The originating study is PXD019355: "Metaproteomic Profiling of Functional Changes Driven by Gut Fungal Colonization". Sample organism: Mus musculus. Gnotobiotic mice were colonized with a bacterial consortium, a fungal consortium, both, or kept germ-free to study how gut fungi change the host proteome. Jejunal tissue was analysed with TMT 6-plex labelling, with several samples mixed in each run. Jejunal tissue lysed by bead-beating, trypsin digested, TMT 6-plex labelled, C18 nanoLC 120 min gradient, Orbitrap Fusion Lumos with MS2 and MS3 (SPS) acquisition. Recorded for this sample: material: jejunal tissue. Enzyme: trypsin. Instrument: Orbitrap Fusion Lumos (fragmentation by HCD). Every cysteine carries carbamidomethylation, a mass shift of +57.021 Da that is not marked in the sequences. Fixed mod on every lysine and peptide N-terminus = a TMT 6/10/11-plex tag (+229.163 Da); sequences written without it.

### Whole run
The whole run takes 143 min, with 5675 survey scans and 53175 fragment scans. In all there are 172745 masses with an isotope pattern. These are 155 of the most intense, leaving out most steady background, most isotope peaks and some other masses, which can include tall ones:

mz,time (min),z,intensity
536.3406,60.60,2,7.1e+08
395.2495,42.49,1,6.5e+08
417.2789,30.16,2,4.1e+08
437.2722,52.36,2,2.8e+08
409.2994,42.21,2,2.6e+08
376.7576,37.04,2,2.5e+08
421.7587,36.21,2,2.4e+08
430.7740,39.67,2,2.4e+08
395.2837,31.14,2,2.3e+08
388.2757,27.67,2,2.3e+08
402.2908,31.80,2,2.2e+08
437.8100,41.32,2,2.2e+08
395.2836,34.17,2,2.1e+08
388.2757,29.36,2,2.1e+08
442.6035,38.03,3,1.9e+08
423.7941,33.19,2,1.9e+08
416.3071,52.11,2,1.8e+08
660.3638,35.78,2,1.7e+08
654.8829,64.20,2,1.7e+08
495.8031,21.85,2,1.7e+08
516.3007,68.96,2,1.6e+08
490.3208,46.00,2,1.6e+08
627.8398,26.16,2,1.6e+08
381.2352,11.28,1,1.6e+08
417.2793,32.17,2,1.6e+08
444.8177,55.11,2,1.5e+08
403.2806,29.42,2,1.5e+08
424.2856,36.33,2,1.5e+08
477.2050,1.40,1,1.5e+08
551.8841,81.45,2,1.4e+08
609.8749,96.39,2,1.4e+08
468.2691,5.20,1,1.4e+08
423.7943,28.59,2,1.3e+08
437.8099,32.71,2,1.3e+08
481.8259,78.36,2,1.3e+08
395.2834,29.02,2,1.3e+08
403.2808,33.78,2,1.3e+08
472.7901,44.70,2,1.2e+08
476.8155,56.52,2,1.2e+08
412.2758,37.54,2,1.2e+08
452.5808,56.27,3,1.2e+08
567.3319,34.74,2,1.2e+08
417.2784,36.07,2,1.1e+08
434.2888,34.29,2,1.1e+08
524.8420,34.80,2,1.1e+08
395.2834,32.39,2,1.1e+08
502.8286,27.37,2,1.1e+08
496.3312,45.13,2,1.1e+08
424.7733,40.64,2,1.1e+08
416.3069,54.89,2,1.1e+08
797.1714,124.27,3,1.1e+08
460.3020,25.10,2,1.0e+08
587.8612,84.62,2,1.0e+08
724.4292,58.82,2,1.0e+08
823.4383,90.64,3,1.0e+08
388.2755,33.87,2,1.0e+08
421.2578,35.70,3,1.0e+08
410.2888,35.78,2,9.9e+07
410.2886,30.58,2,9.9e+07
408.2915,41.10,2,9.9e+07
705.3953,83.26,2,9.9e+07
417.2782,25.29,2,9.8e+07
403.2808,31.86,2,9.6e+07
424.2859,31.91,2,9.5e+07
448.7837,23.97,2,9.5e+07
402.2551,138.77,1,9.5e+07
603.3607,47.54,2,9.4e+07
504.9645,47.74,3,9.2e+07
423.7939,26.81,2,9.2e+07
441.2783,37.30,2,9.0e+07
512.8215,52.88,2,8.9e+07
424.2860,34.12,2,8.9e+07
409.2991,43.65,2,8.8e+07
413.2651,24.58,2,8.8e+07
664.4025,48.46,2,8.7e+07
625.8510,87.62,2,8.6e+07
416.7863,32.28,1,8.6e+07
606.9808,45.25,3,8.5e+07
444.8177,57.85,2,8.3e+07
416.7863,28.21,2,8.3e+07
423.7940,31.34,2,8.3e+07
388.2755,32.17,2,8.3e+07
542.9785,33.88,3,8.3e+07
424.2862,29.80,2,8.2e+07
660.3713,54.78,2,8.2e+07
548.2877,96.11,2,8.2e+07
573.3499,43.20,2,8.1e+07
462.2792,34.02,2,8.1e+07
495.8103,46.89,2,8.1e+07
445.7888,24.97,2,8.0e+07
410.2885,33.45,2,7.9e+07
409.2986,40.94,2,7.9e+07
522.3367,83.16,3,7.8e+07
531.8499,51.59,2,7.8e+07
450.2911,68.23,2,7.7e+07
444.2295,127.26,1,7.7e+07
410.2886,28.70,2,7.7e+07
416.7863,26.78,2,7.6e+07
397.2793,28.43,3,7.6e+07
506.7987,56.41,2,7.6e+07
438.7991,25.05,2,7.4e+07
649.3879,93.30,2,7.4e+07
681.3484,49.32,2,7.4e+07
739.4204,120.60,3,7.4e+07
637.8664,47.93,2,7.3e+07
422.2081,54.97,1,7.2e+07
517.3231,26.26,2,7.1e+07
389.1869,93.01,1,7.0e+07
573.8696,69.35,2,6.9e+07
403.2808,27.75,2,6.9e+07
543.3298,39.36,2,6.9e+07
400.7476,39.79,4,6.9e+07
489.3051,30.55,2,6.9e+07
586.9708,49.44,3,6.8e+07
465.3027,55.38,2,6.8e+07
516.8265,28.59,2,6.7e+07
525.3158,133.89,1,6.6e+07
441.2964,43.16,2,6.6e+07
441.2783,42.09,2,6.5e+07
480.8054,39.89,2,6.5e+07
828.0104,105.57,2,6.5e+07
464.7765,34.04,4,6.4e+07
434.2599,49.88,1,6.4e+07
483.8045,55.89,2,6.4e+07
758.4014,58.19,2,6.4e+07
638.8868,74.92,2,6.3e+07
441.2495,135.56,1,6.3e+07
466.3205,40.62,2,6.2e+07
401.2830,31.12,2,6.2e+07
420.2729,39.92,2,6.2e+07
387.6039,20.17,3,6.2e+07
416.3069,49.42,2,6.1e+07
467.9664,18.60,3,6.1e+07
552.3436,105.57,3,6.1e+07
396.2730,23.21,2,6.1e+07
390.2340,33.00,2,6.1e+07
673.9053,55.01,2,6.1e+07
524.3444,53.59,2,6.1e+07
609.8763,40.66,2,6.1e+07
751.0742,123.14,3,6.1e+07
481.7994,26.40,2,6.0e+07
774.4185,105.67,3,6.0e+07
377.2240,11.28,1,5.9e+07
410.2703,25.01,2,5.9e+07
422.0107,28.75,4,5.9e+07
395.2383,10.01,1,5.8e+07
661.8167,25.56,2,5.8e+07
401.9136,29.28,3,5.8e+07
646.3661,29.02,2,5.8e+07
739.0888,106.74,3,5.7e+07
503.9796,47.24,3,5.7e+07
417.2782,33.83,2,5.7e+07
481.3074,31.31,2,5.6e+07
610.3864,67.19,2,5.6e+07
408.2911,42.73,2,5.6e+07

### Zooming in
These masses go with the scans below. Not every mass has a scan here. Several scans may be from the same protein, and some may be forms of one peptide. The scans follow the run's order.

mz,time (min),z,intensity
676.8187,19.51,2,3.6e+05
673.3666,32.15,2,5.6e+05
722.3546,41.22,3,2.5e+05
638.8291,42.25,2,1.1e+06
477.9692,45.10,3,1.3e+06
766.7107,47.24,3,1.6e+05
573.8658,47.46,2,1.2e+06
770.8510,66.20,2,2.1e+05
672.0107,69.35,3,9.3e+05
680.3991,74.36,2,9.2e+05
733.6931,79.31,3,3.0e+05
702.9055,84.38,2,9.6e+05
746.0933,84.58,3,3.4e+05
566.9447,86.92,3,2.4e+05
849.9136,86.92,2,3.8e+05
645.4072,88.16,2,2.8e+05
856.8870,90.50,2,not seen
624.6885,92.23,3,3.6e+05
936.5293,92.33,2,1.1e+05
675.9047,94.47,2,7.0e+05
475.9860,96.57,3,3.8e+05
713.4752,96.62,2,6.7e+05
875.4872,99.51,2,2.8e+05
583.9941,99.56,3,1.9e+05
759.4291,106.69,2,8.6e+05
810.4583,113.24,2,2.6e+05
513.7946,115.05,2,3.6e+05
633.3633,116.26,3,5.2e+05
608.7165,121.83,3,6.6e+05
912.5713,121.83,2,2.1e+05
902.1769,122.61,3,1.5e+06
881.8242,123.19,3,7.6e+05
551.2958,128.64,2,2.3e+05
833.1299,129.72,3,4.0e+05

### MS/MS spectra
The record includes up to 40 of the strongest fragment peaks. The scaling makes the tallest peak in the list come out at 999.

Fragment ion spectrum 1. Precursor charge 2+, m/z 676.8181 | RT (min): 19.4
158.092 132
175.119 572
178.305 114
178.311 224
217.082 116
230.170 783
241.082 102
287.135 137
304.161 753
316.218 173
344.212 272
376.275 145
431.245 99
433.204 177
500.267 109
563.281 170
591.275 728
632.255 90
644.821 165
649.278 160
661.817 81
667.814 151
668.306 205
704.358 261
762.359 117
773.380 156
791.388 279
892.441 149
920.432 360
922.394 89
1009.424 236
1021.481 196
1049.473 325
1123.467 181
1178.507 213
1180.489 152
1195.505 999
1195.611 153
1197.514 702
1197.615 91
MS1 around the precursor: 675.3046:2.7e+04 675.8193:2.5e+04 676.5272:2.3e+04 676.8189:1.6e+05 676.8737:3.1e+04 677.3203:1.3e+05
Candidate sequences: {"NSCISEEER": 0.99}
Source protein: Ras GTPase-activating-like protein IQGAP2 (Iqgap2, Q3UQ44)
Assignments:
- 158.092: y1-17
- 175.119: y1
- 217.082: internal-SE
- 230.170: tag ion
- 287.135: y2-17
- 304.161: y2
- 316.218: a1
- 344.212: b1
- 431.245: b2
- 433.204: y3
- 563.281: a3
- 591.275: b3
- 632.255: y5-17
- 649.278: y5
- 667.814: parent-18(2+)
- 668.306: parent-17(2+)
- 704.358: b4
- 762.359: y6
- 773.380: b5-18
- 791.388: b5
- 892.441: a6
- 920.432: b6
- 922.394: y7
- 1009.424: y8
- 1021.481: a7
- 1049.473: b7

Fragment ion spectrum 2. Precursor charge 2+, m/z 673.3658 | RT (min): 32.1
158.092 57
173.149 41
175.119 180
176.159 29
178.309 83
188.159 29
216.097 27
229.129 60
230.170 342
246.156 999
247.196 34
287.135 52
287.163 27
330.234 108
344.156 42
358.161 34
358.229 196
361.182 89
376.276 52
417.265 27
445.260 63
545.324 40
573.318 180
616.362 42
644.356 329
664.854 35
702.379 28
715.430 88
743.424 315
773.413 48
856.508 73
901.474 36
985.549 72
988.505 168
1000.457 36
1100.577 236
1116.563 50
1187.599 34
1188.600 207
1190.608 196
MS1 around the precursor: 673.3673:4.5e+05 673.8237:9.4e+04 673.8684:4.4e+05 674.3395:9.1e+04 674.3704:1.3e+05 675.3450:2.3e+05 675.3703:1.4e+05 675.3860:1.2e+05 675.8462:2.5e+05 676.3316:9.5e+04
Candidate sequences: {"QSQAVIEDAR": 0.99}
Source protein: Ras GTPase-activating-like protein IQGAP2 (Iqgap2, Q3UQ44)
Assignments:
- 158.092: y1-17
- 175.119: y1
- 216.097: internal-SQ
- 229.129: y2-17
- 230.170: tag ion
- 246.156: y2
- 287.135: internal-SQA
- 330.234: a1
- 344.156: y3-17
- 358.161: internal-IED
- 358.229: b1
- 361.182: y3
- 417.265: a2
- 445.260: b2
- 545.324: a3
- 573.318: b3
- 616.362: a4
- 644.356: b4
- 664.854: parent-17(2+)
- 702.379: y6
- 715.430: a5
- 743.424: b5
- 773.413: y7
- 856.508: b6
- 901.474: y8
- 985.549: b7
- 988.505: y9
- 1100.577: b8

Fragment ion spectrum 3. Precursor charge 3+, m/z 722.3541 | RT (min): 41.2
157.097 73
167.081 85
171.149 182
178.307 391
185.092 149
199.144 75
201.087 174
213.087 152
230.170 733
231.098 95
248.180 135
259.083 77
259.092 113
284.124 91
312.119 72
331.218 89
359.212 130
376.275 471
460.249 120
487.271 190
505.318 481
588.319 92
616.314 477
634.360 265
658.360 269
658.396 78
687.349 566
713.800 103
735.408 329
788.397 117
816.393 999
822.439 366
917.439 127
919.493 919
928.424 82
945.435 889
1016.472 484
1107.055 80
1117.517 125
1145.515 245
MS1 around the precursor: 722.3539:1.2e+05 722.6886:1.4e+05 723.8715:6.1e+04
Candidate sequences: {"EQEAEEAETPSTEEK": 0.99}
Source protein: m7GpppX diphosphatase (Dcps, Q9DAR7)
Assignments:
- 157.097: internal-PS-28
- 167.081: internal-PS-18
- 185.092: internal-PS
- 201.087: internal-EA
- 213.087: internal-ET-18
- 230.170: tag ion
- 231.098: internal-ET
- 259.092: internal-EE
- 331.218: a1
- 359.212: b1
- 376.275: y1
- 460.249: y6(2+)
- 487.271: b2
- 505.318: y2
- 588.319: a3
- 616.314: b3
- 634.360: y3
- 687.349: b4
- 735.408: y4
- 788.397: a5
- 816.393: b5
- 822.439: y5
- 917.439: a6
- 919.493: y6
- 945.435: b6
- 1016.472: b7
- 1117.517: a8
- 1145.515: b8

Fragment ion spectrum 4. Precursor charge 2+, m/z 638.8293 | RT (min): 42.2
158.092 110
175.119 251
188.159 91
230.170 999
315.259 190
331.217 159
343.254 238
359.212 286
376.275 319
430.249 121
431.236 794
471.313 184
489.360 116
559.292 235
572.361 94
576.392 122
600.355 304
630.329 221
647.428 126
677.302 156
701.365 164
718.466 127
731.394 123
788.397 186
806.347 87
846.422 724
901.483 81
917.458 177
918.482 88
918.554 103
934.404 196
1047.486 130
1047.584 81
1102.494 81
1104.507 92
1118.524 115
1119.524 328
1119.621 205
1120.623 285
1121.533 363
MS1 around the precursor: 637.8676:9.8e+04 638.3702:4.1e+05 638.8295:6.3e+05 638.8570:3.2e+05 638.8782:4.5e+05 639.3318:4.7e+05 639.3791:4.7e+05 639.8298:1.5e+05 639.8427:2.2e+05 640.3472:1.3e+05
Candidate sequences: {"LQEMDAQGR": 0.99}
Source protein: Epidermal growth factor receptor kinase substrate 8-like protein 3 (Eps8l3, Q91WL0)
Assignments:
- 158.092: y1-17
- 175.119: y1
- 230.170: tag ion
- 315.259: a1
- 343.254: b1
- 431.236: y4
- 471.313: b2
- 572.361: a3
- 600.355: b3
- 677.302: y6
- 731.394: b4
- 806.347: y7
- 846.422: b5
- 917.458: b6
- 934.404: y8

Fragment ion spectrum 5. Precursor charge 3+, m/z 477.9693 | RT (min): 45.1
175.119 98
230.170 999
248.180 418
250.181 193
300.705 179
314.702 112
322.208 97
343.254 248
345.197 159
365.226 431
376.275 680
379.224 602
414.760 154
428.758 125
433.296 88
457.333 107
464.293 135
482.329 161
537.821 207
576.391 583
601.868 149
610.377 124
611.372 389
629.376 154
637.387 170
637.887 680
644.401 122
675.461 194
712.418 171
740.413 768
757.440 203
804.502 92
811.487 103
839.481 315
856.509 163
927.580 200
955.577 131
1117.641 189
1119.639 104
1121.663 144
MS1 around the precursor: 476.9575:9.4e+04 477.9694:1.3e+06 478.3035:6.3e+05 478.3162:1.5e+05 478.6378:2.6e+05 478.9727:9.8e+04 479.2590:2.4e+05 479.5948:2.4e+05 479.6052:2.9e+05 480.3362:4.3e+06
Candidate sequences: {"LREEVVTK": 0.99}
Source protein: Ras GTPase-activating-like protein IQGAP2 (Iqgap2, Q3UQ44)
Assignments:
- 230.170: tag ion
- 250.181: b2(2+)
- 314.702: b3(2+)
- 343.254: b1
- 376.275: y1
- 379.224: b4(2+)
- 428.758: b5(2+)
- 482.329: b2-17
- 576.391: y3
- 611.372: b3-17
- 675.461: y4
- 740.413: b4-17
- 757.440: b4
- 804.502: y5
- 839.481: b5-17
- 856.509: b5
- 927.580: a6
- 955.577: b6

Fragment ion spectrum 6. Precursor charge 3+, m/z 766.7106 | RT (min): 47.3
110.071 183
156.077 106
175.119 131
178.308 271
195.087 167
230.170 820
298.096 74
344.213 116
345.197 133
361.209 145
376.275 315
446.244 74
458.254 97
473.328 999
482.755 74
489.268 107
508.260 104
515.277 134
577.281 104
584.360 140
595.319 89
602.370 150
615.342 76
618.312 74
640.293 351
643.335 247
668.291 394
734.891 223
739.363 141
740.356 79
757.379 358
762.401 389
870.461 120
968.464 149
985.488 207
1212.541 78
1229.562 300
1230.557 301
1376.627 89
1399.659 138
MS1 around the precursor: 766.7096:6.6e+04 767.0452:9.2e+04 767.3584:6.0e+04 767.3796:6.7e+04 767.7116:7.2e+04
Candidate sequences: {"NNGQNLDEDLGHCEPK": 0.99}
Source protein: GrpE protein homolog 1, mitochondrial (Grpel1, Q99LP6)
Assignments:
- 110.071: imm H
- 195.087: internal-GH
- 230.170: tag ion
- 298.096: internal-HC
- 344.213: b1
- 376.275: y1
- 458.254: b2
- 473.328: y2
- 515.277: b3
- 584.360: y3-18
- 602.370: y3
- 615.342: a4
- 643.335: b4
- 739.363: b5-18
- 740.356: b5-17
- 757.379: b5
- 762.401: y4
- 870.461: b6
- 968.464: b7-17
- 985.488: b7
- 1212.541: b9-17
- 1229.562: b9
- 1230.557: b9 13C
- 1399.659: b11

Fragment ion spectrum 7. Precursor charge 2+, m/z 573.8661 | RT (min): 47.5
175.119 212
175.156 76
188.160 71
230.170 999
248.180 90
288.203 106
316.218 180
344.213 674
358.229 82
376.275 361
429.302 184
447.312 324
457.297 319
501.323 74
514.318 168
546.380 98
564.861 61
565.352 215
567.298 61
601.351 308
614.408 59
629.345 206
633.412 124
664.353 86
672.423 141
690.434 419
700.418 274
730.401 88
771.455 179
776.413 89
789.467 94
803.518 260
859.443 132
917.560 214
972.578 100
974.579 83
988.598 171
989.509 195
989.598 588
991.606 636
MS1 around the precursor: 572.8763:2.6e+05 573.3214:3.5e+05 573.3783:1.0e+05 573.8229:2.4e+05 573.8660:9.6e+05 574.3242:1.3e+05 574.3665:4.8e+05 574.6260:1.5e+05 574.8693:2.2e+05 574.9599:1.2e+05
Candidate sequences: {"NLGSVAK": 0.99}
Source protein: Ras GTPase-activating-like protein IQGAP2 (Iqgap2, Q3UQ44)
Assignments:
- 230.170: tag ion
- 316.218: a1
- 344.213: b1
- 376.275: y1
- 429.302: a2
- 447.312: y2
- 457.297: b2
- 514.318: b3
- 546.380: y3
- 564.861: parent-18(2+)
- 565.352: parent-17(2+)
- 601.351: b4
- 633.412: y4
- 672.423: y5-18
- 690.434: y5
- 700.418: b5
- 771.455: b6
- 803.518: y6

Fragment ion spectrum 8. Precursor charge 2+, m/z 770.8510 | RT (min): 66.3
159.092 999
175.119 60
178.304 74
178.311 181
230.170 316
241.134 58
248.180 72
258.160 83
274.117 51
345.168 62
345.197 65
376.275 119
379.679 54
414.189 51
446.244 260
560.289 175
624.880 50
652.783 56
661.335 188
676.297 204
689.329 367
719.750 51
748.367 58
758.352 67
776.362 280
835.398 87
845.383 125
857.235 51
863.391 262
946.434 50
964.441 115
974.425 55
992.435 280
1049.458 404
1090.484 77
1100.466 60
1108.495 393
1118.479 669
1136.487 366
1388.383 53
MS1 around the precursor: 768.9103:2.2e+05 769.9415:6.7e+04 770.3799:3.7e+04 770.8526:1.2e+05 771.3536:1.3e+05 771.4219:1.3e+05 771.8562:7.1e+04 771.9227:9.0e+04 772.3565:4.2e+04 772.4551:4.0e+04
Candidate sequences: {"TDNESSEGSWVT": 0.99}
Source protein: Ras GTPase-activating-like protein IQGAP2 (Iqgap2, Q3UQ44)
Assignments:
- 159.092: imm W
- 230.170: tag ion
- 274.117: internal-SW
- 446.244: b2
- 560.289: b3
- 661.335: a4
- 689.329: b4
- 748.367: a5
- 758.352: b5-18
- 776.362: b5
- 835.398: a6
- 845.383: b6-18
- 863.391: b6
- 964.441: a7
- 974.425: b7-18
- 992.435: b7
- 1049.458: b8
- 1108.495: a9
- 1118.479: b9-18
- 1136.487: b9

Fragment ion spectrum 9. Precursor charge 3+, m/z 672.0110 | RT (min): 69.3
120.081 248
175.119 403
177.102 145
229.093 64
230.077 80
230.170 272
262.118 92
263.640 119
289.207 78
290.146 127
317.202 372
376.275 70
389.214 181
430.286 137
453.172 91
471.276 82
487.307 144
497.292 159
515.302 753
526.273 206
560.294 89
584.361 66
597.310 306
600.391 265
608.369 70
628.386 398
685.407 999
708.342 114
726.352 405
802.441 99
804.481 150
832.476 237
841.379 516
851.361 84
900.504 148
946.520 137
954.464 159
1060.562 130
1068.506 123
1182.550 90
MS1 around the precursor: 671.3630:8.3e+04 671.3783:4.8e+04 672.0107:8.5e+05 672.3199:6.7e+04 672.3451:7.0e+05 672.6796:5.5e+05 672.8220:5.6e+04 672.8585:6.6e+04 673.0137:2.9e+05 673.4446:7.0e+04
Candidate sequences: {"SPTIGFNNLDEAHVDR": 0.99}
Source protein: Ras GTPase-activating-like protein IQGAP2 (Iqgap2, Q3UQ44)
Assignments:
- 120.081: imm F
- 175.119: y1
- 229.093: internal-NN
- 230.170: tag ion
- 262.118: internal-FN
- 263.640: y4(2+)
- 289.207: a1
- 290.146: y2
- 317.202: b1
- 389.214: y3
- 453.172: internal-DEAH
- 487.307: a3
- 497.292: b3-18
- 515.302: b3
- 526.273: y4
- 597.310: y5
- 600.391: a4
- 628.386: b4
- 685.407: b5
- 708.342: y6-18
- 726.352: y6
- 804.481: a6
- 832.476: b6
- 841.379: y7
- 946.520: b7
- 954.464: y8
- 1060.562: b8
- 1068.506: y9
- 1182.550: y10

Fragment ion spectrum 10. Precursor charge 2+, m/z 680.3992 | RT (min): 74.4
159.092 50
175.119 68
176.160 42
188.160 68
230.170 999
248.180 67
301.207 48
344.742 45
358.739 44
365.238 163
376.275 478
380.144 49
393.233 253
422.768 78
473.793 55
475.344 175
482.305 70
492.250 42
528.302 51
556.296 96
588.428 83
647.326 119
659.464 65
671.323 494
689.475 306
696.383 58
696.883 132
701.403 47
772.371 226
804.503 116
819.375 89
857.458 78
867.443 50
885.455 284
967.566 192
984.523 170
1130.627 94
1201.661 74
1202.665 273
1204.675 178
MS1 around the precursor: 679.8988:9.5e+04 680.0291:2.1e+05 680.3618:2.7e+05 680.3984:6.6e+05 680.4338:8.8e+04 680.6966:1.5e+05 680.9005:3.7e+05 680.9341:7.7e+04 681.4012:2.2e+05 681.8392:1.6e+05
Candidate sequences: {"YYDTLVK": 0.99}
Source protein: Ras GTPase-activating-like protein IQGAP2 (Iqgap2, Q3UQ44)
Assignments:
- 230.170: tag ion
- 365.238: a1
- 376.275: y1
- 380.144: internal-YDT
- 393.233: b1
- 475.344: y2
- 528.302: a2
- 556.296: b2
- 588.428: y3
- 671.323: b3
- 689.475: y4
- 772.371: b4
- 804.503: y5
- 857.458: a5
- 867.443: b5-18
- 885.455: b5
- 967.566: y6
- 984.523: b6

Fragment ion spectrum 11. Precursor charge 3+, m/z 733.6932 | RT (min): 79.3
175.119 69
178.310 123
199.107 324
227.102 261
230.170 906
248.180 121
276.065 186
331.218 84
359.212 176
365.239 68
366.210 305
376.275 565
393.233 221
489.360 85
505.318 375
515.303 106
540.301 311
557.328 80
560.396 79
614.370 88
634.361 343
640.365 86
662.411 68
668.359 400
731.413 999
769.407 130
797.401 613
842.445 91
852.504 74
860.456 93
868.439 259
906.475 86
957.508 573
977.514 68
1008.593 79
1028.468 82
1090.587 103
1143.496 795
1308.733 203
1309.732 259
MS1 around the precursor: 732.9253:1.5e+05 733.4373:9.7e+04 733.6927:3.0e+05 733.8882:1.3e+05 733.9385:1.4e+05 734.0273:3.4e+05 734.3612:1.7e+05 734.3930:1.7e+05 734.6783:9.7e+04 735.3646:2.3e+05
Candidate sequences: {"YFQEACDVPEPEEK": 0.99}
Source protein: Ras GTPase-activating-like protein IQGAP2 (Iqgap2, Q3UQ44)
Assignments:
- 199.107: internal-PE-28
- 227.102: internal-PE
- 230.170: tag ion
- 276.065: internal-CD
- 365.239: a1
- 366.210: y4(2+)
- 376.275: y1
- 393.233: b1
- 505.318: y2
- 540.301: b2
- 634.361: y3
- 640.365: a3
- 668.359: b3
- 731.413: y4
- 769.407: a4
- 797.401: b4
- 842.445: y5-18
- 860.456: y5
- 868.439: b5
- 957.508: y6
- 1028.468: b6
- 1143.496: b7

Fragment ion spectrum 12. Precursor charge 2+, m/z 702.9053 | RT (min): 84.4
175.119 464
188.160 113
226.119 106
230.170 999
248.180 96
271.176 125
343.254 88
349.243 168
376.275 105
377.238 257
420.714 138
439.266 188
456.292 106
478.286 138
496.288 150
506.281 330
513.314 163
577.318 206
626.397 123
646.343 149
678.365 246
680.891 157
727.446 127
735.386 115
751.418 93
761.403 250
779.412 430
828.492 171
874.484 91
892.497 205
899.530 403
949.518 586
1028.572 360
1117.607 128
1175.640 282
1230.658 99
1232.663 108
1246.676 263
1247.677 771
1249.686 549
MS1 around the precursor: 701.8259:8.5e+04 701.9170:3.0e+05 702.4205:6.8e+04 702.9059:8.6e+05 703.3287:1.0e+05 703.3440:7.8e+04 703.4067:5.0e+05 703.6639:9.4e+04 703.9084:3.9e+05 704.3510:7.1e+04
Candidate sequences: {"FEATTLGPALR": 0.99}
Source protein: Ras GTPase-activating-like protein IQGAP2 (Iqgap2, Q3UQ44)
Assignments:
- 175.119: y1
- 226.119: internal-GPA
- 230.170: tag ion
- 271.176: y2-17
- 349.243: a1
- 377.238: b1
- 439.266: y4-17
- 456.292: y4
- 478.286: a2
- 496.288: y5-17
- 506.281: b2
- 513.314: y5
- 577.318: b3
- 626.397: y6
- 678.365: b4
- 727.446: y7
- 751.418: a5
- 761.403: b5-18
- 779.412: b5
- 828.492: y8
- 874.484: b6-18
- 892.497: b6
- 899.530: y9
- 949.518: b7
- 1028.572: y10
- 1117.607: b9

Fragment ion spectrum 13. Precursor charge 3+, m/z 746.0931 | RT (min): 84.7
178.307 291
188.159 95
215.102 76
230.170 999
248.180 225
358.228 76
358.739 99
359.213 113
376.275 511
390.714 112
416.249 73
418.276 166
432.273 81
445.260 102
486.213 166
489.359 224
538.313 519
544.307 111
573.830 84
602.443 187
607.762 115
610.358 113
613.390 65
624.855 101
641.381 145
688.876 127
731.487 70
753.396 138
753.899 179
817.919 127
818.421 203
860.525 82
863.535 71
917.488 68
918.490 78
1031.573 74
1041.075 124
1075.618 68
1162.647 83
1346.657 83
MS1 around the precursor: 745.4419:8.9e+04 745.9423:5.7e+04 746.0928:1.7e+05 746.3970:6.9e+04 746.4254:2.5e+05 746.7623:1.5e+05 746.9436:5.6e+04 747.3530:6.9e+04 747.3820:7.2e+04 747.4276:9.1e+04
Candidate sequences: {"EKFPDATEEELLK": 0.99}
Source protein: Ras GTPase-activating-like protein IQGAP2 (Iqgap2, Q3UQ44)
Assignments:
- 230.170: tag ion
- 358.739: b2(2+)
- 359.213: b1
- 376.275: y1
- 432.273: b3(2+)
- 489.359: y2
- 538.313: b5(2+)
- 573.830: b6(2+)
- 602.443: y3
- 688.876: b8(2+)
- 731.487: y4
- 753.396: b9(2+)
- 753.899: b9(2+) 13C
- 817.919: b10(2+)
- 818.421: b10(2+) 13C
- 860.525: y5
- 863.535: b3
- 1075.618: b5

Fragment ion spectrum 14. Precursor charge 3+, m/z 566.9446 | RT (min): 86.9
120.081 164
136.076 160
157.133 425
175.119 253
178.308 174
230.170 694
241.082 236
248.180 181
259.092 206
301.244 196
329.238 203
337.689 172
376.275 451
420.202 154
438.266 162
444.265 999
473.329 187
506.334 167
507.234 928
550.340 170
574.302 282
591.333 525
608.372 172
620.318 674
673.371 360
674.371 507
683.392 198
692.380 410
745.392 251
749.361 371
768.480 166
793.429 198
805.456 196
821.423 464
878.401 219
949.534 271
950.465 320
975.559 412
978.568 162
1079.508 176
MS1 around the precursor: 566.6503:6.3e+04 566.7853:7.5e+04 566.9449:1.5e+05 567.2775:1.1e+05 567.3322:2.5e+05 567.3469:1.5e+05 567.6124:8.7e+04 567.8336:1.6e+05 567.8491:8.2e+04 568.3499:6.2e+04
Candidate sequences: {"VDFTEEEISNMR": 0.99}
Source protein: Ras GTPase-activating-like protein IQGAP2 (Iqgap2, Q3UQ44)
Assignments:
- 120.081: imm F
- 175.119: y1
- 230.170: tag ion
- 241.082: internal-EE-18
- 259.092: internal-EE
- 301.244: a1
- 329.238: b1
- 420.202: y3
- 444.265: b2
- 507.234: y4
- 591.333: b3
- 620.318: y5
- 674.371: b4-18
- 692.380: b4
- 749.361: y6
- 793.429: a5
- 821.423: b5
- 878.401: y7
- 950.465: b6
- 1079.508: b7

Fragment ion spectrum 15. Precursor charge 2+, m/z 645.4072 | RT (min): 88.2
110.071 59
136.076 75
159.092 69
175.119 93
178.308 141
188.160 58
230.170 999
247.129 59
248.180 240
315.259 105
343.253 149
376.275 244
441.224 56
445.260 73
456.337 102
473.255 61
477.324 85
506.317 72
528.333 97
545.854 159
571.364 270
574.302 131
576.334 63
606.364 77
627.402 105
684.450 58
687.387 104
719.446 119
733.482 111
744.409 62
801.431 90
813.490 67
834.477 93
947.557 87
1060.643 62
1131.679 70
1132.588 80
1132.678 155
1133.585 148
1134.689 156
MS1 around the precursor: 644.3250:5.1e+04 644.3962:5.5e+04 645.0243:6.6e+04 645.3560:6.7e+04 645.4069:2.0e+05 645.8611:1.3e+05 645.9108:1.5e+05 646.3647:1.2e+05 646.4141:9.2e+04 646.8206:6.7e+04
Candidate sequences: {"LLDIETK": 0.95}
Source protein: Epidermal growth factor receptor kinase substrate 8-like protein 3 (Eps8l3, Q91WL0)
Assignments:
- 230.170: tag ion
- 315.259: a1
- 343.253: b1
- 376.275: y1
- 456.337: b2
- 477.324: y2
- 571.364: b3
- 606.364: y3
- 684.450: b4
- 719.446: y4
- 813.490: b5
- 834.477: y5
- 947.557: y6

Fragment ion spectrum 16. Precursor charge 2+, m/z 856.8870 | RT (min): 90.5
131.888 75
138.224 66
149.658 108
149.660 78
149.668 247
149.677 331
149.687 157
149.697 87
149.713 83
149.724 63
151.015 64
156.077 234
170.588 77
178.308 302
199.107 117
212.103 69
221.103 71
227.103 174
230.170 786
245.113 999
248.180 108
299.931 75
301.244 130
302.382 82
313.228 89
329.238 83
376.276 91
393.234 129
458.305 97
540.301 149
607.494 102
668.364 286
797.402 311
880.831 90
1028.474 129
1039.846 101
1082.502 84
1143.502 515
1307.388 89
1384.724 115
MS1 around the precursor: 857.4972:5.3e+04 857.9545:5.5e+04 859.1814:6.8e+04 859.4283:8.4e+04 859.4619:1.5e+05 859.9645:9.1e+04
Compared with scan 11, the neutral mass is about 486.30 Da lighter. The peaks in common include scan 11's b1, b2, b3, b4, b6 and b7. Moved by the same mass: scan 11's y4 to 245.113 (y2 here).
Candidate sequences: {"YFQEACDVPEPE": 0.99}
Source protein: Ras GTPase-activating-like protein IQGAP2 (Iqgap2, Q3UQ44)
Assignments:
- 227.103: y2-18
- 230.170: tag ion
- 245.113: y2
- 393.234: b1
- 540.301: b2
- 668.364: b3
- 797.402: b4
- 1028.474: b6
- 1143.502: b7

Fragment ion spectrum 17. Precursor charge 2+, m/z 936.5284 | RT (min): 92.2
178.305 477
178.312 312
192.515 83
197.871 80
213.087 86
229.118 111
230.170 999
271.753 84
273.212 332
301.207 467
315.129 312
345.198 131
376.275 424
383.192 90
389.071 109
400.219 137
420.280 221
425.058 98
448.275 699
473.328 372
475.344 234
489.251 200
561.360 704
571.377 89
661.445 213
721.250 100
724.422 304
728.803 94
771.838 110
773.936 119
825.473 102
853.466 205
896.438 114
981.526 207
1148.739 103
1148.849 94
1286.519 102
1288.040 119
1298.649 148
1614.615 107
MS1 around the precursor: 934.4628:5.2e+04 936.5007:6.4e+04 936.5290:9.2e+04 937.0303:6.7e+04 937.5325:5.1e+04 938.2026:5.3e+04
Candidate sequences: {"AFLYEQTESVVK": 0.99}
Source protein: Ras GTPase-activating-like protein IQGAP2 (Iqgap2, Q3UQ44)
Assignments:
- 230.170: tag ion
- 273.212: a1
- 301.207: b1
- 376.275: y1
- 420.280: a2
- 448.275: b2
- 475.344: y2
- 561.360: b3
- 661.445: y4
- 724.422: b4
- 825.473: a5
- 853.466: b5
- 981.526: b6
- 1298.649: b9

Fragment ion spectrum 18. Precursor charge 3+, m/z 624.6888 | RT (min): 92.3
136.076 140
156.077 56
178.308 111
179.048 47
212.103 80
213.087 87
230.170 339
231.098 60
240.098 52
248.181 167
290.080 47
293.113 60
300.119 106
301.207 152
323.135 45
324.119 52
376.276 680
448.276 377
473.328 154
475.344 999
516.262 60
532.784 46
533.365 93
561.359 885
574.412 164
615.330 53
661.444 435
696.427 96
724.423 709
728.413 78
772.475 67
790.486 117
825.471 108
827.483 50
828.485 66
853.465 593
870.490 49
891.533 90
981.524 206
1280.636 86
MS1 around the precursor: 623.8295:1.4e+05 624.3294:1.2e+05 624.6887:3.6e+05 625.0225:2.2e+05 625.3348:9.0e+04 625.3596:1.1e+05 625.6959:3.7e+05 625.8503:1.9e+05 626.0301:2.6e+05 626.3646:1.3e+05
The same neutral mass as scan 17, at another charge and at about the same time. The peaks in common include scan 17's b2, b3, b4, b5, b6, y1, y2 and y4.
Candidate sequences: {"AFLYEQTESVVK": 0.99}
Source protein: Ras GTPase-activating-like protein IQGAP2 (Iqgap2, Q3UQ44)
Assignments:
- 136.076: imm Y
- 213.087: internal-TE-18
- 230.170: tag ion
- 231.098: internal-TE
- 293.113: internal-YE
- 301.207: b1
- 376.276: y1
- 448.276: b2
- 475.344: y2
- 533.365: a3
- 561.359: b3
- 574.412: y3
- 661.444: y4
- 696.427: a4
- 724.423: b4
- 772.475: y5-18
- 790.486: y5
- 825.471: a5
- 853.465: b5
- 891.533: y6
- 981.524: b6
- 1280.636: b9-18

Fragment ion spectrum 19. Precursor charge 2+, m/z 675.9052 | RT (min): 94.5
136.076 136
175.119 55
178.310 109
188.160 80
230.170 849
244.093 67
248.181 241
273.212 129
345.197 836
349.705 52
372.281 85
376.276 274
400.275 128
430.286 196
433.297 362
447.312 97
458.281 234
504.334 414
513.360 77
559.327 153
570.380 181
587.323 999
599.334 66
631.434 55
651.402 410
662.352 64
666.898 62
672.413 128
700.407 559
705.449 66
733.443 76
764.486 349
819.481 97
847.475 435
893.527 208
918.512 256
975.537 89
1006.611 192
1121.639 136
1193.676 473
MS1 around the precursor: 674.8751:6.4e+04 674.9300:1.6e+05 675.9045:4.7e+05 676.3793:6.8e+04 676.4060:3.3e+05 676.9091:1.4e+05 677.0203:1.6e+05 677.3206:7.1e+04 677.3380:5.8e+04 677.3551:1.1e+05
Candidate sequences: {"DIELFAGK": 0.99}
Source protein: Epidermal growth factor receptor kinase substrate 8-like protein 3 (Eps8l3, Q91WL0)
Assignments:
- 230.170: tag ion
- 345.197: b1
- 376.276: y1
- 430.286: a2
- 433.297: y2
- 458.281: b2
- 504.334: y3
- 559.327: a3
- 587.323: b3
- 651.402: y4
- 666.898: parent-18(2+)
- 672.413: a4
- 700.407: b4
- 764.486: y5
- 819.481: a5
- 847.475: b5
- 893.527: y6
- 918.512: b6
- 975.537: b7
- 1006.611: y7

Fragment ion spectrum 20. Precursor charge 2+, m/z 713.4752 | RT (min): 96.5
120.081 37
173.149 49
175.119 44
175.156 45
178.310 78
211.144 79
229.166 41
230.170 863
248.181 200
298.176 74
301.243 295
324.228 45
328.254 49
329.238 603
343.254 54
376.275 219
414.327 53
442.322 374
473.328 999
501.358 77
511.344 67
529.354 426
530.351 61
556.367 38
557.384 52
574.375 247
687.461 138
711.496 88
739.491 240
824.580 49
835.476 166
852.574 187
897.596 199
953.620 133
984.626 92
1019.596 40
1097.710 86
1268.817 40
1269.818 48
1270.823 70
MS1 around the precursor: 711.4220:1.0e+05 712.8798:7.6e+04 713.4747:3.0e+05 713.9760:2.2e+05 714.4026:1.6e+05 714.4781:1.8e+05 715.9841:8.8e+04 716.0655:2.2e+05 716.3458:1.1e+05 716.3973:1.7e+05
Candidate sequences: {"VISPLLTPK": 0.99}
Source protein: Epidermal growth factor receptor kinase substrate 8-like protein 3 (Eps8l3, Q91WL0)
Assignments:
- 211.144: internal-PL
- 230.170: tag ion
- 298.176: internal-ISP
- 301.243: a1
- 324.228: internal-PLL
- 329.238: b1
- 376.275: y1
- 414.327: a2
- 442.322: b2
- 473.328: y2
- 501.358: a3
- 511.344: b3-18
- 529.354: b3
- 556.367: y3-18
- 574.375: y3
- 687.461: y4
- 711.496: a5
- 739.491: b5
- 824.580: a6
- 852.574: b6
- 897.596: y6
- 953.620: b7
- 984.626: y7
- 1097.710: y8

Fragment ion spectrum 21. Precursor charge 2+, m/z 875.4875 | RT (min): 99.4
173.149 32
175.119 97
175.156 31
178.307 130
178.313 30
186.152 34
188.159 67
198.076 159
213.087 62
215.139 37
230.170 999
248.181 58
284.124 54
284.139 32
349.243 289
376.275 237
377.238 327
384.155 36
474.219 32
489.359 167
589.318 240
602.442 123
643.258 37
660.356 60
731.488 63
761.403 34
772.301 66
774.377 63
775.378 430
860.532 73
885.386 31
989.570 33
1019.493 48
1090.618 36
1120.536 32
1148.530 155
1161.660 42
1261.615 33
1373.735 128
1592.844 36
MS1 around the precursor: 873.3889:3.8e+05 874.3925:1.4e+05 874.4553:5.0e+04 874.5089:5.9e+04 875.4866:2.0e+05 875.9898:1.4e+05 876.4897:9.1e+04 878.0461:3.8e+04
Relative to scan 13, this peptide measures about 486.30 Da lighter. The peaks in common include scan 13's y1, y2, y3, y4 and y5. Moved by the same mass: scan 13's b3 to 377.238 (b1 here), b5 to 589.318 (b3 here).
Candidate sequences: {"FPDATEEELLK": 0.99}
Source protein: Ras GTPase-activating-like protein IQGAP2 (Iqgap2, Q3UQ44)
Assignments:
- 213.087: internal-PD
- 230.170: tag ion
- 284.124: internal-PDA
- 349.243: a1
- 376.275: y1
- 377.238: b1
- 489.359: y2
- 589.318: b3
- 602.442: y3
- 643.258: internal-PDATEE
- 660.356: b4
- 731.488: y4
- 761.403: b5
- 860.532: y5
- 989.570: y6
- 1019.493: b7
- 1090.618: y7
- 1120.536: a8
- 1148.530: b8
- 1161.660: y8
- 1261.615: b9
- 1373.735: y10

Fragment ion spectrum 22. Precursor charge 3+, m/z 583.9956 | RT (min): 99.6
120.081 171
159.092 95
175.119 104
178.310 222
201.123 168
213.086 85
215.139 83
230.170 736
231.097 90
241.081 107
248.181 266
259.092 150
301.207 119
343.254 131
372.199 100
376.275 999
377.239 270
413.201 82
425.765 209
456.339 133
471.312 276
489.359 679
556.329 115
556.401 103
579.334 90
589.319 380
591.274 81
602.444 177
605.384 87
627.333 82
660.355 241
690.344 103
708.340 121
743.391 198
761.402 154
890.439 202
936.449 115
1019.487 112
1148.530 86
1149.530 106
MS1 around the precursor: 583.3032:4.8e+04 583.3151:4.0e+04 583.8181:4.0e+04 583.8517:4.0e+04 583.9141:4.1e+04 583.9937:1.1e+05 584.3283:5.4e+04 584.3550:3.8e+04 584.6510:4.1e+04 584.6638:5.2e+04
The same neutral mass as scan 21, at another charge and at about the same time. The peaks in common include scan 21's b3, b4, b5, b7, b8, y1, y2 and y3.
Candidate sequences: {"FPDATEEELLK": 0.99}
Source protein: Ras GTPase-activating-like protein IQGAP2 (Iqgap2, Q3UQ44)
Assignments:
- 120.081: imm F
- 213.086: internal-PD
- 230.170: tag ion
- 231.097: internal-TE
- 241.081: internal-EE-18
- 259.092: internal-EE
- 376.275: y1
- 377.239: b1
- 489.359: y2
- 589.319: b3
- 602.444: y3
- 660.355: b4
- 743.391: b5-18
- 761.402: b5
- 890.439: b6
- 1019.487: b7
- 1148.530: b8
- 1149.530: b8 13C

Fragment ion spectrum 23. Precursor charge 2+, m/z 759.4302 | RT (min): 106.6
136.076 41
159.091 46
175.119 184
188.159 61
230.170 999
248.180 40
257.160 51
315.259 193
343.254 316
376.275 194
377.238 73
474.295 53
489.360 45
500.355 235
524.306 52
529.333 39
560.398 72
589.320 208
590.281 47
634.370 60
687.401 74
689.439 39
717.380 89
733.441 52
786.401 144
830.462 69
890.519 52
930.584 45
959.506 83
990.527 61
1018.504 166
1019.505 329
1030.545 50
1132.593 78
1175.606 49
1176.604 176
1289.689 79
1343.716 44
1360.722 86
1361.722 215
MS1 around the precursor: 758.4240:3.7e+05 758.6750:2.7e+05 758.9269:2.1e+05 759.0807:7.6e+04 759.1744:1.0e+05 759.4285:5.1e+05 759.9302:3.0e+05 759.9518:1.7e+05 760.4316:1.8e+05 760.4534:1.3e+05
Candidate sequences: {"LWSASEDLLVR": 0.99}
Source protein: Ras GTPase-activating-like protein IQGAP2 (Iqgap2, Q3UQ44)
Assignments:
- 159.091: imm W
- 175.119: y1
- 230.170: tag ion
- 257.160: y2-17
- 315.259: a1
- 343.254: b1
- 500.355: y4
- 529.333: b2
- 687.401: b4
- 1018.504: b7
- 1175.606: y10

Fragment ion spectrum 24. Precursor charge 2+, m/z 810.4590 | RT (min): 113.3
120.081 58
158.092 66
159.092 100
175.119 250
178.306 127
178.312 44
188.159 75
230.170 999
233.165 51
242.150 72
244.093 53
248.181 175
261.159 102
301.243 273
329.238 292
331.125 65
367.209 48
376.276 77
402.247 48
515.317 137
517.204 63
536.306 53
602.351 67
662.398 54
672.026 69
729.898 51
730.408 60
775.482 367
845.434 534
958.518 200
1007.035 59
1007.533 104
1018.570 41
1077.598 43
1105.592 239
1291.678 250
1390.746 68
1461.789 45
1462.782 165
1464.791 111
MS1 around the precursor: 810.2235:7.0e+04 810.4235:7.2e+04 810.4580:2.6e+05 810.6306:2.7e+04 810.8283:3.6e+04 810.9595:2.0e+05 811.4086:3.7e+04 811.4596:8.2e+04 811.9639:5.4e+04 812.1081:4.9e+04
Candidate sequences: {"VWSQDLFLQVR": 0.99}
Source protein: Epidermal growth factor receptor kinase substrate 8-like protein 3 (Eps8l3, Q91WL0)
Assignments:
- 120.081: imm F
- 158.092: y1-17
- 159.092: imm W
- 175.119: y1
- 230.170: tag ion
- 233.165: internal-LF-28
- 242.150: internal-LQ
- 244.093: internal-QD
- 261.159: internal-LF
- 301.243: a1
- 329.238: b1
- 331.125: internal-SQD
- 402.247: y3
- 515.317: b2
- 517.204: internal-WSQD
- 602.351: b3
- 662.398: y5
- 730.408: b4
- 775.482: y6
- 845.434: b5
- 958.518: b6
- 1018.570: y8
- 1077.598: a7
- 1105.592: b7
- 1291.678: y10

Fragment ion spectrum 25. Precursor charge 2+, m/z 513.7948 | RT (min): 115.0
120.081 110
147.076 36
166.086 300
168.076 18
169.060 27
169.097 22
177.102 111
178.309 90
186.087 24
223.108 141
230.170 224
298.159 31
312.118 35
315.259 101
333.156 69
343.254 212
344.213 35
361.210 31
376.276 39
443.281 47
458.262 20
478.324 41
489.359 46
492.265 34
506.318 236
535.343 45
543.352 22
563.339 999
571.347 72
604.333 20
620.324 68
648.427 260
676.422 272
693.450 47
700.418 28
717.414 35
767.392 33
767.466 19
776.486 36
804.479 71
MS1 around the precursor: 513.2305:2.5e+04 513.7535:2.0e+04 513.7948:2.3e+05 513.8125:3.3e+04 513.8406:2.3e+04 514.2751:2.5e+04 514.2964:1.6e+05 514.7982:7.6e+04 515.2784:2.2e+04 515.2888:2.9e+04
Candidate sequences: {"LYGIQGF": 0.99}
Source protein: GrpE protein homolog 1, mitochondrial (Grpel1, Q99LP6)
Assignments:
- 120.081: imm F
- 166.086: y1
- 186.087: internal-QG
- 223.108: y2
- 230.170: tag ion
- 315.259: a1
- 333.156: y3-18
- 343.254: b1
- 478.324: a2
- 506.318: b2
- 535.343: a3
- 563.339: b3
- 648.427: a4
- 676.422: b4
- 776.486: a5
- 804.479: b5

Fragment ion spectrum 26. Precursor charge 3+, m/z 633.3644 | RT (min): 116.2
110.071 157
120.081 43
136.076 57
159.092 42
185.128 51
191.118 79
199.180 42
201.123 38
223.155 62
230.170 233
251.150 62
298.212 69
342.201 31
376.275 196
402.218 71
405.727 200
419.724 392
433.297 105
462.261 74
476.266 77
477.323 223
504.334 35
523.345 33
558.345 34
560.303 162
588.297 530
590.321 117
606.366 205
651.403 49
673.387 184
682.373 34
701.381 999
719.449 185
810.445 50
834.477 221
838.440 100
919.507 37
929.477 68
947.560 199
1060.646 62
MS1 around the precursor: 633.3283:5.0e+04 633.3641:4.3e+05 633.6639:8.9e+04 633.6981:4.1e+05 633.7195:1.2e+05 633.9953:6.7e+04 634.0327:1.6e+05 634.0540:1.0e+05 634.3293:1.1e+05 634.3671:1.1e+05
Relative to scan 15, the neutral mass is about 608.27 Da heavier. The peaks in common include that scan's y1, y2, y3, y4, y5 and y6.
Candidate sequences: {"DGWLHLLDIETK": 0.99}
Source protein: Epidermal growth factor receptor kinase substrate 8-like protein 3 (Eps8l3, Q91WL0)
Assignments:
- 110.071: imm H
- 159.092: imm W
- 223.155: internal-LH-28
- 230.170: tag ion
- 251.150: internal-LH
- 342.201: internal-LLD
- 376.275: y1
- 402.218: b2
- 419.724: b5(2+)
- 476.266: b6(2+)
- 477.323: y2
- 560.303: a3
- 588.297: b3
- 590.321: b8(2+)
- 606.366: y3
- 673.387: a4
- 701.381: b4
- 719.449: y4
- 810.445: a5
- 834.477: y5
- 838.440: b5
- 947.560: y6
- 1060.646: y7

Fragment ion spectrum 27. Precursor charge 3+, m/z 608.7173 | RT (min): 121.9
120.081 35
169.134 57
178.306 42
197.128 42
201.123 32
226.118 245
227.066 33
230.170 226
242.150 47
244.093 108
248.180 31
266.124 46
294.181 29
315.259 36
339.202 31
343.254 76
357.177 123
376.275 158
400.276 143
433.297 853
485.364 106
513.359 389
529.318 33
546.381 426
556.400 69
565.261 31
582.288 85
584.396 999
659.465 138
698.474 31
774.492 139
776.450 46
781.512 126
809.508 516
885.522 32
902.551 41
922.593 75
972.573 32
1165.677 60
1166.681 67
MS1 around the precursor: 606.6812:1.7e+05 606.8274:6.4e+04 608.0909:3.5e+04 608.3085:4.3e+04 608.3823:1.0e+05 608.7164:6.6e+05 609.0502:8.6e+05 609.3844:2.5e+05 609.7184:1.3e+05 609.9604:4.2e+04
Candidate sequences: {"LGIAPQIQDLLGK": 0.99}
Source protein: Ras GTPase-activating-like protein IQGAP2 (Iqgap2, Q3UQ44)
Assignments:
- 226.118: internal-PQ
- 230.170: tag ion
- 242.150: internal-QI
- 244.093: internal-QD
- 315.259: a1
- 339.202: internal-PQI
- 343.254: b1
- 357.177: internal-IQD
- 376.275: y1
- 400.276: b2
- 433.297: y2
- 485.364: a3
- 513.359: b3
- 546.381: y3
- 556.400: a4
- 582.288: internal-PQIQD
- 584.396: b4
- 659.465: y4
- 774.492: y5
- 781.512: a6
- 809.508: b6
- 885.522: y6-17
- 902.551: y6
- 922.593: b7
- 1165.677: b9
- 1166.681: b9 13C

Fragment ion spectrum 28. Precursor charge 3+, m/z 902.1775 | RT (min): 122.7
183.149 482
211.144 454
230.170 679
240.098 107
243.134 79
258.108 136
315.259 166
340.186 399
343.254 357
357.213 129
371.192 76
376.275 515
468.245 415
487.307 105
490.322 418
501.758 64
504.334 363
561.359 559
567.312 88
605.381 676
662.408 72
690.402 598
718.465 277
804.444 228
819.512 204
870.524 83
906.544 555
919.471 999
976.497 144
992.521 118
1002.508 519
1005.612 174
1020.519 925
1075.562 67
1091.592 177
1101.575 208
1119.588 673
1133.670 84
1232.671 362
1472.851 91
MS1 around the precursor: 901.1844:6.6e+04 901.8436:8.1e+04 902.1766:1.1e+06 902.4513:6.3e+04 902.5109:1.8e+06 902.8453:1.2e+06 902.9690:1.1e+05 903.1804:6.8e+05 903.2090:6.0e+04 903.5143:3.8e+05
Candidate sequences: {"IFAENDTVIPLEQVSTLTQK": 0.99}
Source protein: Carboxymethylenebutenolidase homolog (Cmbl, Q8R1G2)
Assignments:
- 183.149: internal-IP-28
- 211.144: internal-IP
- 230.170: tag ion
- 240.098: internal-EQ-18
- 243.134: internal-LE
- 258.108: internal-EQ
- 315.259: a1
- 340.186: internal-PLE
- 343.254: b1
- 371.192: internal-LEQ
- 376.275: y1
- 468.245: internal-PLEQ
- 487.307: y2-17
- 490.322: b2
- 504.334: y2
- 561.359: b3
- 567.312: internal-PLEQV
- 605.381: y3
- 662.408: a4
- 690.402: b4
- 718.465: y4
- 804.444: b5
- 819.512: y5
- 906.544: y6
- 919.471: b6
- 992.521: a7
- 1002.508: b7-18
- 1005.612: y7
- 1020.519: b7
- 1091.592: a8
- 1101.575: b8-18
- 1119.588: b8
- 1133.670: y8
- 1232.671: b9
- 1472.851: y11

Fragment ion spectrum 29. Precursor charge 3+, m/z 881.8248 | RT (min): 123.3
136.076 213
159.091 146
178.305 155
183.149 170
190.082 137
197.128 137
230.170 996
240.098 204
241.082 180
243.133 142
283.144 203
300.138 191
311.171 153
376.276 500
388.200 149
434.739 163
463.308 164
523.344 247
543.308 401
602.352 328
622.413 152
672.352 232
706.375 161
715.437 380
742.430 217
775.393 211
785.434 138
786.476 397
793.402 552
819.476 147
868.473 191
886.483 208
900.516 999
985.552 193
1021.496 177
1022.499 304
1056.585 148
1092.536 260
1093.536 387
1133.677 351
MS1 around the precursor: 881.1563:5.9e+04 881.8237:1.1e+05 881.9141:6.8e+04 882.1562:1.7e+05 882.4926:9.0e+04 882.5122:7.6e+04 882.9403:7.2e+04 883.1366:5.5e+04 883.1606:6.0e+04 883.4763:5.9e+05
Candidate sequences: {"NAQELTVAQGEILEVLDQSK": 0.90}
Source protein: Epidermal growth factor receptor kinase substrate 8-like protein 3 (Eps8l3, Q91WL0)
Assignments:
- 230.170: tag ion
- 376.276: y1
- 463.308: y2
- 543.308: b3
- 672.352: b4
- 785.434: b5
- 819.476: y5
- 868.473: b6-18
- 886.483: b6
- 985.552: b7
- 1056.585: b8

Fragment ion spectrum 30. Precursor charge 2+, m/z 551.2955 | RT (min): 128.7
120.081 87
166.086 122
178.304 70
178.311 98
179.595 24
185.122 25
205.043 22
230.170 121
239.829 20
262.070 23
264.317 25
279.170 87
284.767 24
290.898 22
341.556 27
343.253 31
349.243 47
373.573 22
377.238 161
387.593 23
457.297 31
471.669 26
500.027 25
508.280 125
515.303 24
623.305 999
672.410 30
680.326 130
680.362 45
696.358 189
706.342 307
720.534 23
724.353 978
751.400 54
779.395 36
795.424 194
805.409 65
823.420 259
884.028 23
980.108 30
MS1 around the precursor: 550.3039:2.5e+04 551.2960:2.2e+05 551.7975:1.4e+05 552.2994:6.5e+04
Candidate sequences: {"FMDTVIF": 0.99}
Source protein: Ras GTPase-activating-like protein IQGAP2 (Iqgap2, Q3UQ44)
Assignments:
- 120.081: imm F
- 166.086: y1
- 230.170: tag ion
- 279.170: y2
- 349.243: a1
- 377.238: b1
- 508.280: b2
- 623.305: b3
- 696.358: a4
- 706.342: b4-18
- 724.353: b4
- 795.424: a5
- 805.409: b5-18
- 823.420: b5

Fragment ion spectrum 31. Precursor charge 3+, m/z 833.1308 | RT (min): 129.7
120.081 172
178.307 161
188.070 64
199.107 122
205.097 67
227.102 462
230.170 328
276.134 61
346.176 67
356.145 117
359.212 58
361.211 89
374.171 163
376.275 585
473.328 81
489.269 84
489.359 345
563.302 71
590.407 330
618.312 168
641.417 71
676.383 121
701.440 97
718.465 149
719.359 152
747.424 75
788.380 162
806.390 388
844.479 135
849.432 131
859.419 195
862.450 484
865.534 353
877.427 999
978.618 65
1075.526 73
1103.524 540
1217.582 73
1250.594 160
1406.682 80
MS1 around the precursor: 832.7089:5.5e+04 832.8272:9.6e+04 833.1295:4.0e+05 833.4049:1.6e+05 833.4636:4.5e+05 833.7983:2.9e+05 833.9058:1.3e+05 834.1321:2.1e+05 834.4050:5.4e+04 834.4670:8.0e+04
Candidate sequences: {"MQETSAPEFVGLIFQTLK": 0.99}
Source protein: Epidermal growth factor receptor kinase substrate 8-like protein 3 (Eps8l3, Q91WL0)
Assignments:
- 120.081: imm F
- 199.107: internal-PE-28
- 227.102: internal-PE
- 230.170: tag ion
- 276.134: internal-FQ
- 361.211: b1
- 374.171: internal-PEF
- 376.275: y1
- 489.269: b2
- 489.359: y2
- 590.407: y3
- 618.312: b3
- 701.440: y4-17
- 718.465: y4
- 719.359: b4
- 788.380: b5-18
- 806.390: b5
- 849.432: a6
- 859.419: b6-18
- 865.534: y5
- 877.427: b6
- 978.618: y6
- 1075.526: a8
- 1103.524: b8
- 1250.594: b9
- 1406.682: b11

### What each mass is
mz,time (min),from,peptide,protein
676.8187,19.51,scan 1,NSCISEEER,Iqgap2
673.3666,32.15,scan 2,QSQAVIEDAR,Iqgap2
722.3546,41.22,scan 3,EQEAEEAETPSTEEK,Dcps
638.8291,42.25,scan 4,LQEMDAQGR,Eps8l3
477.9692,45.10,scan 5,LREEVVTK,Iqgap2
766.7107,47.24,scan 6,NNGQNLDEDLGHCEPK,Grpel1
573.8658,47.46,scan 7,NLGSVAK,Iqgap2
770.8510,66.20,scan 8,TDNESSEGSWVT,Iqgap2
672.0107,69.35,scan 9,SPTIGFNNLDEAHVDR,Iqgap2
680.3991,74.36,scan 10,YYDTLVK,Iqgap2
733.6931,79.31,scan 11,YFQEACDVPEPEEK,Iqgap2
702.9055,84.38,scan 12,FEATTLGPALR,Iqgap2
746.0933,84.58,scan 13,EKFPDATEEELLK,Iqgap2
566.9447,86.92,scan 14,VDFTEEEISNMR,Iqgap2
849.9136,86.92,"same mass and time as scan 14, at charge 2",VDFTEEEISNMR,Iqgap2
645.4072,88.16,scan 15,LLDIETK,Eps8l3
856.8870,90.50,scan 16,YFQEACDVPEPE,Iqgap2
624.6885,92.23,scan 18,AFLYEQTESVVK,Iqgap2
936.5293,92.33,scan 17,AFLYEQTESVVK,Iqgap2
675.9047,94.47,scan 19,DIELFAGK,Eps8l3
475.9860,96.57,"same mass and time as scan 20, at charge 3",VISPLLTPK,Eps8l3
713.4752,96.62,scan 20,VISPLLTPK,Eps8l3
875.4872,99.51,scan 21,FPDATEEELLK,Iqgap2
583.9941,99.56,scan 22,FPDATEEELLK,Iqgap2
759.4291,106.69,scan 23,LWSASEDLLVR,Iqgap2
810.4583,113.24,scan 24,VWSQDLFLQVR,Eps8l3
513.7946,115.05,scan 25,LYGIQGF,Grpel1
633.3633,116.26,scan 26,DGWLHLLDIETK,Eps8l3
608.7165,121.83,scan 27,LGIAPQIQDLLGK,Iqgap2
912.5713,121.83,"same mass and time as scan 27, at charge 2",LGIAPQIQDLLGK,Iqgap2
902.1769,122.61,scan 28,IFAENDTVIPLEQVSTLTQK,Cmbl
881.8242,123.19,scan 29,NAQELTVAQGEILEVLDQSK,Eps8l3
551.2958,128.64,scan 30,FMDTVIF,Iqgap2
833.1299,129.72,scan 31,MQETSAPEFVGLIFQTLK,Eps8l3

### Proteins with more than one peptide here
- Scans 1, 2, 5, 7, 8, 9, 10, 11, 12, 13, 14, 16, 17, 18, 21, 22, 23, 27 and 30: 17 peptides of Ras GTPase-activating-like protein IQGAP2 (Iqgap2, Q3UQ44). These scans cover residues 159-183, 274-282, 396-411, 579-585, 591-602, 656-677, 685-696, 807-814, 914-920, 1086-1098, 1137-1143, 1178-1191 and 1355-1364 of its 1575 residues.
- Scans 4, 15, 19, 20, 24, 26, 29 and 31: 8 peptides of Epidermal growth factor receptor kinase substrate 8-like protein 3 (Eps8l3, Q91WL0). These scans cover residues 54-85, 255-262, 314-331, 346-354 and 472-491 of its 600 residues.
- Scans 6 and 25: 2 peptides of GrpE protein homolog 1, mitochondrial (Grpel1, Q99LP6). These scans cover residues 35-50 and 101-107 of its 217 residues.